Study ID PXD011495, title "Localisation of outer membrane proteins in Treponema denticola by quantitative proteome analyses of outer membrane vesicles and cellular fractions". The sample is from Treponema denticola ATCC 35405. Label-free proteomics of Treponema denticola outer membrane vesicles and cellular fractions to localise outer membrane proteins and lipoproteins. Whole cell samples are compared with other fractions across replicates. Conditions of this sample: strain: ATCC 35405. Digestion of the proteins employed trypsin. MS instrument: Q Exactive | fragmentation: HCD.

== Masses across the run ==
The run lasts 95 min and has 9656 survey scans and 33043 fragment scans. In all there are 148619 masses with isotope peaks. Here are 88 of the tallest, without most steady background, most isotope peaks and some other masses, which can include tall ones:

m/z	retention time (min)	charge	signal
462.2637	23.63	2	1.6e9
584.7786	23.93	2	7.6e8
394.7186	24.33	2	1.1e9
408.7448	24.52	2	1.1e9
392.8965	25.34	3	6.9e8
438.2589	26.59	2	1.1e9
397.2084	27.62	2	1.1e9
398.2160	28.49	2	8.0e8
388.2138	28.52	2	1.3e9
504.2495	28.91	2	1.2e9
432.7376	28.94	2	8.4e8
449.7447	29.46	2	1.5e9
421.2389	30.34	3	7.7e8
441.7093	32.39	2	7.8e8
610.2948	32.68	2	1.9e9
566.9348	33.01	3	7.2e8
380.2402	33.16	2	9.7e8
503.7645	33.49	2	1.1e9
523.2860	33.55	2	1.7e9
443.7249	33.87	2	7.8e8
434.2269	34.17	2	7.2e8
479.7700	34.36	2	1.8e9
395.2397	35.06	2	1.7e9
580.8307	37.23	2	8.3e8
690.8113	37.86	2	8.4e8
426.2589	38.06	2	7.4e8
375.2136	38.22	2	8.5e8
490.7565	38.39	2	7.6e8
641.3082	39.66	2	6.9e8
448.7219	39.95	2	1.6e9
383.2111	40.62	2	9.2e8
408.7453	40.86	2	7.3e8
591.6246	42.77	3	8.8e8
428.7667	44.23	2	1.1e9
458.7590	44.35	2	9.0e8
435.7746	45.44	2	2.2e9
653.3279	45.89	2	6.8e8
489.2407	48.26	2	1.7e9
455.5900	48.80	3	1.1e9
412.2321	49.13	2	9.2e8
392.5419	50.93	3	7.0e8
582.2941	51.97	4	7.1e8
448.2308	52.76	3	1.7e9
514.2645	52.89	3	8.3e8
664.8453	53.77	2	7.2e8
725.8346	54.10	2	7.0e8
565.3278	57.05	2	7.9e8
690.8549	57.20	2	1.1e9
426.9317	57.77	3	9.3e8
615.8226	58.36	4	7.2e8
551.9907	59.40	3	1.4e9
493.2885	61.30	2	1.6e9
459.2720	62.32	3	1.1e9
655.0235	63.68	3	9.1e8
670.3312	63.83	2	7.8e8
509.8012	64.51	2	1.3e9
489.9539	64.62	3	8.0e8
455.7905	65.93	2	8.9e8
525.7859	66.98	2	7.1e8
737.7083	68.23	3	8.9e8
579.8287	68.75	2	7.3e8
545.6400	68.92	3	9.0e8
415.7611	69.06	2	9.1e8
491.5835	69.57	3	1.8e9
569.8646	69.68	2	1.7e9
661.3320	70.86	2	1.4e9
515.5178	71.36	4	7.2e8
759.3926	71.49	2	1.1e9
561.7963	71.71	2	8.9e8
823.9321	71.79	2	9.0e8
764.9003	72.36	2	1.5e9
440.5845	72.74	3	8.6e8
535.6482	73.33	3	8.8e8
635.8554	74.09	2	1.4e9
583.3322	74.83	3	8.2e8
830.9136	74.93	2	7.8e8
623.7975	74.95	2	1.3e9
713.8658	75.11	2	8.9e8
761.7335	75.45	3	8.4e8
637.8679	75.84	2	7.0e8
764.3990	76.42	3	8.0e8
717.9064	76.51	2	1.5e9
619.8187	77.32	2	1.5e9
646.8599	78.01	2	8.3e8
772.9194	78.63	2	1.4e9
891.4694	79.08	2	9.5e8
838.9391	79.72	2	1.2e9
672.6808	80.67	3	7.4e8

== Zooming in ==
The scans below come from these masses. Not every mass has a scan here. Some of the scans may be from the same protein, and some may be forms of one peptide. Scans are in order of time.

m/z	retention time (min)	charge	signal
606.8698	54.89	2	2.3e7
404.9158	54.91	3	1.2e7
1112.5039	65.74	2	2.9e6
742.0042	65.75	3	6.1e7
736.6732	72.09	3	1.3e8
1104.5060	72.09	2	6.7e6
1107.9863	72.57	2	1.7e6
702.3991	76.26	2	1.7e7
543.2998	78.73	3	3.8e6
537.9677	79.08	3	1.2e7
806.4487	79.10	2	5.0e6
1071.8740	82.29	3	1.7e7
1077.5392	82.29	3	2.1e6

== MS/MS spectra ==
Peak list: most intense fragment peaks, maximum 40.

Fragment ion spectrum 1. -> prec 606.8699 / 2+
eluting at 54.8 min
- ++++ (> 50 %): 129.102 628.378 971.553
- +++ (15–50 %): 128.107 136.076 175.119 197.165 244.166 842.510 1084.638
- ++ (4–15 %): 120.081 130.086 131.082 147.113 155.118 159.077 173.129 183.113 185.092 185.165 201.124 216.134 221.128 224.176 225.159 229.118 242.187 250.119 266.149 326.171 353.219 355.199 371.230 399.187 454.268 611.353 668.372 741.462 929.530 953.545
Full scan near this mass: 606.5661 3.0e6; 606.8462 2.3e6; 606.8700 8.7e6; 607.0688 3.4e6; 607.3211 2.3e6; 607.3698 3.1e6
Peptide candidates:
- KLETLPSLGVR (0.99)
Protein: Bacterial Pleckstrin homology domain-containing protein (TDE_1628, Q73M81)
Ion assignments: y6 at 628.378; y9 at 971.553; y10 at 1084.638; y8 at 842.510; y1 at 175.119; y7 at 741.462; y9-H2O at 953.545; int SL at 201.124; y6-NH3 at 611.353; int SL-CO at 173.129; b2 at 242.187; int PSLG at 355.199; b3-H2O at 353.219; b2-H2O at 224.176; b4-H2O at 454.268; int PS at 185.092; int SL-H2O at 183.113; b3 at 371.230; b2-NH3 at 225.159

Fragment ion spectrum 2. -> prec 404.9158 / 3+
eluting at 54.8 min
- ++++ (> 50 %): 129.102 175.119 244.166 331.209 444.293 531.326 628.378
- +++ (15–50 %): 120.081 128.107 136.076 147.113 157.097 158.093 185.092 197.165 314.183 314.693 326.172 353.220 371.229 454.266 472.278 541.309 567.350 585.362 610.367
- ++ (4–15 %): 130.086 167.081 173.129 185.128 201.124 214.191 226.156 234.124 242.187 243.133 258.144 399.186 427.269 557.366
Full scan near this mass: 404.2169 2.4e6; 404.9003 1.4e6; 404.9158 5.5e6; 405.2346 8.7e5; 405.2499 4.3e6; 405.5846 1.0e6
Same neutral mass as scan 1, in a different charge state and at about the same time. Shared peaks include that scan's b2, b3, y1 and y6.
Peptide candidates:
- KLETLPSLGVR (0.99)
Protein: Bacterial Pleckstrin homology domain-containing protein (TDE_1628, Q73M81)
Ion assignments: y5 at 531.326; int GV-CO at 129.102; y3 at 331.209; y1 at 175.119; y4 at 444.293; y6 at 628.378; b4-H2O at 454.266; y1-NH3 at 158.093; y6-H2O at 610.367; b5 at 585.362; int GV at 157.097; b4 at 472.278; y3-NH3 at 314.183; int PS at 185.092; b3 at 371.229; b5-H2O at 567.350; b3-H2O at 353.220; y6 2+ at 314.693; a5 at 557.366; b2 at 242.187; int SL-CO at 173.129; int PS-H2O at 167.081; int SL at 201.124; int SLG at 258.144; y4-NH3 at 427.269; a2 at 214.191; int LE at 243.133

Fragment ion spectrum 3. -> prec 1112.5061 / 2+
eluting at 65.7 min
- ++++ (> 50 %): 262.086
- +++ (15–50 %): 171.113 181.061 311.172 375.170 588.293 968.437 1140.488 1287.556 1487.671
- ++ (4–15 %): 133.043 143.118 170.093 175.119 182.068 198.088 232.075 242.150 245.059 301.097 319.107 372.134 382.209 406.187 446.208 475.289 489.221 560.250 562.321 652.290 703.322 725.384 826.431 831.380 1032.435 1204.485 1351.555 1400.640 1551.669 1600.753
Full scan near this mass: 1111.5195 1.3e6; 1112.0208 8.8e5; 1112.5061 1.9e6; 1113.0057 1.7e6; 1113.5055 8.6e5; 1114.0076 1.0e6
Peptide candidates:
- AVAC(+57.02)SALSIFGDHQDVM(+15.99)AC(+57.02)R (0.99)
Protein: Pyruvate ferredoxin/flavodoxin oxidoreductase family protein (TDE_0665, Q73PY0)
Ion assignments: y8-CH4SO at 968.437; y11-CH4SO at 1287.556; y13-CH4SO at 1487.671; y10-CH4SO at 1140.488; y5-CH4SO at 588.293; b2 at 171.113; y4-CH4SO at 489.221; y12-CH4SO at 1400.640; y14-CH4SO at 1600.753; y8 at 1032.435; y11 at 1351.555; a2 at 143.118; b3 at 242.150; y5 at 652.290; y10 at 1204.485; b6 at 560.250; immonium C(cam) at 133.043; y13 at 1551.669; y6-CH4SO at 703.322; y7-CH4SO at 831.380; y1 at 175.119; y3 at 406.187
Looks chimeric with: NM(+15.99)IAATNDTSDFVTYSSQLK (2+, m/z 1111.52): b2 at 262.086; b3 at 375.170; b4 at 446.208; y4 at 475.289; y5 at 562.321; y6 at 725.384; y7 at 826.431

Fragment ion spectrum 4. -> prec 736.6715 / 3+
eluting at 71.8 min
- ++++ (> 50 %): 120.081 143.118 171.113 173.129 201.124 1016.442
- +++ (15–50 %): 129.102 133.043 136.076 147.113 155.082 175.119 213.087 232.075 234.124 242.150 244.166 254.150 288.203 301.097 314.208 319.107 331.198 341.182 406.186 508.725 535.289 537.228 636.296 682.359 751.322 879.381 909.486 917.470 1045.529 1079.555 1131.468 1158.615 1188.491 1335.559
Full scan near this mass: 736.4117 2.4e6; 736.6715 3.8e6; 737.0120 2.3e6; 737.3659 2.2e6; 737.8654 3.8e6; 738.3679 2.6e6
Relative to scan 3, the neutral mass is about 16.00 Da lighter. The peaks in common include scan 3's b2, b3, y1 and y3. Shifted by that mass: scan 3's y5 to 636.296, y8 to 1016.442, y10 to 1188.491, y11 to 1335.559.
Peptide candidates:
- AVAC(+57.02)SALSIFGDHQDVMAC(+57.02)R (0.99)
Protein: Pyruvate ferredoxin/flavodoxin oxidoreductase family protein (TDE_0665, Q73PY0)
Ion assignments: a2 at 143.118; b2 at 171.113; int LS at 201.124; y8 at 1016.442; int LS-CO at 173.129; immonium F at 120.081; y5 at 636.296; y1 at 175.119; y7 at 879.381; int LSI at 314.208; y10 at 1188.491; int AC(+57.02)S-H2O at 301.097; int AC(+57.02)S at 319.107; y6 at 751.322; y11 at 1335.559; b3 at 242.150; immonium C(cam) at 133.043; int AC(+57.02) at 232.075; y4 at 537.228; y8 2+ at 508.725; y3 at 406.186; y9 at 1131.468

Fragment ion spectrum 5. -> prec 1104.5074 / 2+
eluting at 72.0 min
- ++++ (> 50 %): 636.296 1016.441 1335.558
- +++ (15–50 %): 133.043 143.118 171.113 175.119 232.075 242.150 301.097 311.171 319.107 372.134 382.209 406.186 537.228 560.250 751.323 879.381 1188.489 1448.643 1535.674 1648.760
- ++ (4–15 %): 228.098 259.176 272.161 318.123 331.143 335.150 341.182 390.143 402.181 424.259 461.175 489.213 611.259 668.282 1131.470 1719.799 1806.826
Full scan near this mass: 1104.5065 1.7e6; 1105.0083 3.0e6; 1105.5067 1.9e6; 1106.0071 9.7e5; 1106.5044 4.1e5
The same neutral mass as scan 4, in a different charge state and at about the same time. The peaks in common include scan 4's y4, y5, y6, y7, y8, y9, y10 and y11.
Peptide candidates:
- AVAC(+57.02)SALSIFGDHQDVMAC(+57.02)R (0.99)
Protein: Pyruvate ferredoxin/flavodoxin oxidoreductase family protein (TDE_0665, Q73PY0)
Ion assignments: y8 at 1016.441; y5 at 636.296; y11 at 1335.558; y13 at 1535.674; b2 at 171.113; y10 at 1188.489; int AC(+57.02)S at 319.107; y4 at 537.228; a2 at 143.118; int AC(+57.02)S-H2O at 301.097; b3 at 242.150; int AC(+57.02) at 232.075; immonium C(cam) at 133.043; y12 at 1448.643; y3 at 406.186; y6 at 751.323; y1 at 175.119; y7 at 879.381; y14 at 1648.760; b6 at 560.250; int AC(+57.02)SA at 390.143; y2 at 335.150; b5 at 489.213; y11 2+ at 668.282; y9 at 1131.470; y2-NH3 at 318.123; y15 at 1719.799; y16 at 1806.826; int VAC(+57.02) at 331.143; int SAL at 272.161; b4 at 402.181

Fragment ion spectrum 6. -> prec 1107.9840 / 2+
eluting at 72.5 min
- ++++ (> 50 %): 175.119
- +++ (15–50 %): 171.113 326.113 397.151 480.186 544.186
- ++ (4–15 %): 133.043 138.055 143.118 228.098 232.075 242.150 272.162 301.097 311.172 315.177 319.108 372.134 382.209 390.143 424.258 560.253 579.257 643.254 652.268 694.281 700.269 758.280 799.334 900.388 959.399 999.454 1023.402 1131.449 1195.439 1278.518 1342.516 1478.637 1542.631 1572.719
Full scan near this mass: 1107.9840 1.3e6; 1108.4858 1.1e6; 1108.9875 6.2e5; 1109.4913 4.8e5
Compared with scan 3, this peptide measures about 9.04 Da lighter. The peaks in common include that scan's b2, b3, b6 and y1. Shifted by that mass: scan 3's y3 to 397.151, y5 to 643.254, y8 to 1023.402, y10 to 1195.439, y11 to 1342.516.
Peptide candidates:
- AVAC(+57.02)SALSIFGDHQDVM(+15.99)AC(+47.98)R (0.90)
Protein: Pyruvate ferredoxin/flavodoxin oxidoreductase family protein (TDE_0665, Q73PY0)
Ion assignments: y1 at 175.119; y2 at 326.113; y4-CH4SO at 480.186; y3 at 397.151; y4 at 544.186; b2 at 171.113; int AC(+57.02)S at 319.108; int AC(+57.02)S-H2O at 301.097; a2 at 143.118; b3 at 242.150; y11-CH4SO at 1278.518; y5-CH4SO at 579.257; immonium C(cam) at 133.043; int AC(+57.02) at 232.075; y8-CH4SO at 959.399; y10-CH4SO at 1131.449; y13-CH4SO at 1478.637; y11 at 1342.516; y5 at 643.254; y8 at 1023.402; b6 at 560.253; b15 at 1572.719; y10 at 1195.439; y13 at 1542.631; int AC(+57.02)SA at 390.143; y6 at 758.280; y6-CH4SO at 694.281; int SAL at 272.162

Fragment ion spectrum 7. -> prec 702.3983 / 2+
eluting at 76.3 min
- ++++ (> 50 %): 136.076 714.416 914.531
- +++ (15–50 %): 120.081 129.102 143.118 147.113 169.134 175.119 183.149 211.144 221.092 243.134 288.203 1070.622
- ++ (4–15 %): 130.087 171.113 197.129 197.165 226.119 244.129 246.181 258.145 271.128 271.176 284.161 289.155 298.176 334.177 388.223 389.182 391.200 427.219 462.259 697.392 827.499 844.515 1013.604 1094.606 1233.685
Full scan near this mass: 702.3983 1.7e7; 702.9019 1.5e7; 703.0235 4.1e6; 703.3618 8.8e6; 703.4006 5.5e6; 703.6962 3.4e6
Peptide candidates:
- GIYGVSIPISEIR (0.99)
Protein: Bacterial Pleckstrin homology domain-containing protein (TDE_1628, Q73M81)
Ion assignments: immonium Y at 136.076; y6 at 714.416; y8 at 914.531; int EI at 243.134; a2 at 143.118; y10 at 1070.622; y2 at 288.203; int YG at 221.092; int IP at 211.144; y1 at 175.119; int IP-CO at 183.149; y7 at 827.499; y6-NH3 at 697.392; int PISE at 427.219; y9 at 1013.604; int GVS at 244.129; y11 at 1233.685; b4 at 391.200; b3 at 334.177; b2 at 171.113; int SIP at 298.176; int GVS-H2O at 226.119; y2-NH3 at 271.176

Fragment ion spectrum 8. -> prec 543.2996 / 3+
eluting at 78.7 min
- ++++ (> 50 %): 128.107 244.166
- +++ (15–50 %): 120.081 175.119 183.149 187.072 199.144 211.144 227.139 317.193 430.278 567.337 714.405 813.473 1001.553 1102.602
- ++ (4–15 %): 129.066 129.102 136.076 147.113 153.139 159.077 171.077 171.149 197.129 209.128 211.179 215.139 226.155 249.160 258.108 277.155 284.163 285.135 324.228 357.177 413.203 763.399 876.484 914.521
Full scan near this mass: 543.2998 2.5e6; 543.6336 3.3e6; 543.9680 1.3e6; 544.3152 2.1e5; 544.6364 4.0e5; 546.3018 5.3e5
Peptide candidates:
- (+42.01)-IAGELTSTVFHIAAR (0.85)
Protein: Pyruvate ferredoxin/flavodoxin oxidoreductase family protein (TDE_0665, Q73PY0)
Ion assignments: a1 at 128.107; y6 at 714.405; a2 at 199.144; y5 at 567.337; y9 at 1001.553; immonium F at 120.081; y4 at 430.278; y10 at 1102.602; y7 at 813.473; int GE at 187.072; y1 at 175.119; b2 at 227.139; y3 at 317.193; y8 at 914.521; int LT at 215.139; b3 at 284.163; int AGE at 258.108; b2-H2O at 209.128; int FH at 285.135; int GE-CO at 159.077; int LT-H2O at 197.129; b4 at 413.203; int AG at 129.066

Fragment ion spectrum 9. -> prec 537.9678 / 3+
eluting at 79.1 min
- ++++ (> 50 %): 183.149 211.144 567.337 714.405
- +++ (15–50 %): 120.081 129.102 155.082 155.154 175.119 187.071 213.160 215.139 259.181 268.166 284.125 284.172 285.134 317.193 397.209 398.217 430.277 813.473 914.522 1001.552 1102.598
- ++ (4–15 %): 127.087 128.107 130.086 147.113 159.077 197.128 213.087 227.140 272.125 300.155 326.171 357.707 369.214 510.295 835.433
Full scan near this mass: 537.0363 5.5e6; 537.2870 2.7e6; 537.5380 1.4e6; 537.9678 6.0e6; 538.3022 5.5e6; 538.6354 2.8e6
Relative to scan 8, the neutral mass is about 16.00 Da lighter. The peaks in common include scan 8's y3, y4, y5, y6, y7, y8, y9 and y10. Shifted by that mass: that scan's b2 to 211.144, b3 to 268.166, b4 to 397.209.
Peptide candidates:
- (+26.02)-IAGELTSTVFHIAAR (0.90)
Protein: Pyruvate ferredoxin/flavodoxin oxidoreductase family protein (TDE_0665, Q73PY0)
Ion assignments: a2 at 183.149; y6 at 714.405; b2 at 211.144; y5 at 567.337; y4 at 430.277; b4 at 397.209; y1 at 175.119; y9 at 1001.552; immonium F at 120.081; int GE at 187.071; y3 at 317.193; y10 at 1102.598; y7 at 813.473; y5 2+ at 284.172; b3 at 268.166; y8 at 914.522; int FH at 285.134; int LT at 215.139; int FHI at 398.217; int LT-H2O at 197.128; int GE-CO at 159.077; int GEL at 300.155; b5 at 510.295; y6 2+ at 357.707; a4 at 369.214

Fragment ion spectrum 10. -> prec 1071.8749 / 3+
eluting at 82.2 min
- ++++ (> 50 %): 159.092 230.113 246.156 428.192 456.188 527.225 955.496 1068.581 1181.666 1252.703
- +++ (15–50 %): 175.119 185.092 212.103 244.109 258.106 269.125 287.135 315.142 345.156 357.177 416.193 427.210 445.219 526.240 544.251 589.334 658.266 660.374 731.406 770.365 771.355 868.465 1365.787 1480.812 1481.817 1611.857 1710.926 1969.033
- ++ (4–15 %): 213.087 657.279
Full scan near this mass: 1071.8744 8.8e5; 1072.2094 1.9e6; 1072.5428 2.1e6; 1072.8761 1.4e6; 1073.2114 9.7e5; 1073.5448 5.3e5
Peptide candidates:
- QTGWAMLASNSVQEVMDLAIISHAATLEAR (0.99)
Protein: Pyruvate ferredoxin/flavodoxin oxidoreductase family protein (TDE_0665, Q73PY0)
Ion assignments: y9 at 955.496; b5-NH3 at 527.225; b4-NH3 at 456.188; y10 at 1068.581; immonium W at 159.092; y2 at 246.156; y12 at 1252.703; b2 at 230.113; y11 at 1181.666; y7 at 731.406; y15 at 1611.857; y8 at 868.465; y13 at 1365.787; y6 at 660.374; y14 isotope at 1481.817; y14 at 1480.812; int GW at 244.109; int TGWA at 416.193; int VQE at 357.177; b3 at 287.135; y1 at 175.119; b6-NH3 at 658.266; int TGW at 345.156; y16 at 1710.926; y5 at 589.334; b5 at 544.251; b2-H2O at 212.103; b5-H2O at 526.240; b3-H2O at 269.125; b7-H2O at 770.365; b7-NH3 at 771.355; b2-NH3 at 213.087; b6-H2O at 657.279

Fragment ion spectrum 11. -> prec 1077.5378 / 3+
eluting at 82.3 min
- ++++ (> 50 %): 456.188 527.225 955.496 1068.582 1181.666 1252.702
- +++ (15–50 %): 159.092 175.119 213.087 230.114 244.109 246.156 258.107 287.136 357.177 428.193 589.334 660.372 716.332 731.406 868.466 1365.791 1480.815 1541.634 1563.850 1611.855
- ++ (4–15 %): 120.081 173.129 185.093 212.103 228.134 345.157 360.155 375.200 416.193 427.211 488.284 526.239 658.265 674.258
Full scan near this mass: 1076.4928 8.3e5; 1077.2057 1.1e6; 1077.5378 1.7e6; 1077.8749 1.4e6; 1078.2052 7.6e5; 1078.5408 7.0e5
Peptide candidates:
- QTGWAM(+15.99)LASNSVQEVMDLAIISHAATLEAR as its M+1 isotope (0.80)
- QTGWAM(+15.99)LASN(+0.98)SVQEVMDLAIISHAATLEAR (0.10)
Protein: Pyruvate ferredoxin/flavodoxin oxidoreductase family protein (TDE_0665, Q73PY0)
Ion assignments, assuming the first: y9 at 955.496; y10 at 1068.582; b5-NH3 at 527.225; y12 at 1252.702; y11 at 1181.666; b4-NH3 at 456.188; y7 at 731.406; y2 at 246.156; y8 at 868.466; immonium W at 159.092; b2 at 230.114; y6 at 660.372; y13 at 1365.791; y1 at 175.119; y14 at 1480.815; y15 at 1611.855; int QE at 258.107; int VQE at 357.177; y5 at 589.334; b2-NH3 at 213.087; int GW at 244.109; b3 at 287.136; b6-NH3 at 674.258; y3 at 375.200; b2-H2O at 212.103; int TGWA at 416.193; int TGW at 345.157; int VQ at 228.134; b5-H2O at 526.239; int ASNS at 360.155; y4 at 488.284

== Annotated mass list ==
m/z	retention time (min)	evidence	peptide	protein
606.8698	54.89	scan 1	KLETLPSLGVR	Bacterial Pleckstrin homology domain-containing protein (Q73M81)
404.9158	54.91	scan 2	KLETLPSLGVR	Bacterial Pleckstrin homology domain-containing protein (Q73M81)
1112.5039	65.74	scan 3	AVAC(+57.02)SALSIFGDHQDVM(+15.99)AC(+57.02)R	Pyruvate ferredoxin/flavodoxin oxidoreductase family protein (Q73PY0)
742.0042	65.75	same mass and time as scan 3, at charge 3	AVAC(+57.02)SALSIFGDHQDVM(+15.99)AC(+57.02)R	Pyruvate ferredoxin/flavodoxin oxidoreductase family protein (Q73PY0)
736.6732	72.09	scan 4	AVAC(+57.02)SALSIFGDHQDVMAC(+57.02)R	Pyruvate ferredoxin/flavodoxin oxidoreductase family protein (Q73PY0)
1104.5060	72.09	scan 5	AVAC(+57.02)SALSIFGDHQDVMAC(+57.02)R	Pyruvate ferredoxin/flavodoxin oxidoreductase family protein (Q73PY0)
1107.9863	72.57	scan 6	AVAC(+57.02)SALSIFGDHQDVM(+15.99)AC(+47.98)R	Pyruvate ferredoxin/flavodoxin oxidoreductase family protein (Q73PY0)
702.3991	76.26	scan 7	GIYGVSIPISEIR	Bacterial Pleckstrin homology domain-containing protein (Q73M81)
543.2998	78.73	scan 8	(+42.01)-IAGELTSTVFHIAAR	Pyruvate ferredoxin/flavodoxin oxidoreductase family protein (Q73PY0)
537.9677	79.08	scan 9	(+26.02)-IAGELTSTVFHIAAR	Pyruvate ferredoxin/flavodoxin oxidoreductase family protein (Q73PY0)
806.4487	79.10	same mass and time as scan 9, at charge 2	(+26.02)-IAGELTSTVFHIAAR	Pyruvate ferredoxin/flavodoxin oxidoreductase family protein (Q73PY0)
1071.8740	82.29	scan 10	QTGWAMLASNSVQEVMDLAIISHAATLEAR	Pyruvate ferredoxin/flavodoxin oxidoreductase family protein (Q73PY0)
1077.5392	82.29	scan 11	QTGWAM(+15.99)LASNSVQEVMDLAIISHAATLEAR as its M+1 isotope (uncertain)	Pyruvate ferredoxin/flavodoxin oxidoreductase family protein (Q73PY0)

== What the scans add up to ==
- Scans 1, 2 and 7: 2 peptides of Bacterial Pleckstrin homology domain-containing protein (TDE_1628, Q73M81). These scans cover residues 35-47 and 51-61 of its 125 residues.
- Scans 3, 4, 5, 6, 8, 9, 10 and 11: 3 peptides of Pyruvate ferredoxin/flavodoxin oxidoreductase family protein (TDE_0665, Q73PY0). These scans cover residues 102-166 of its 1186 residues.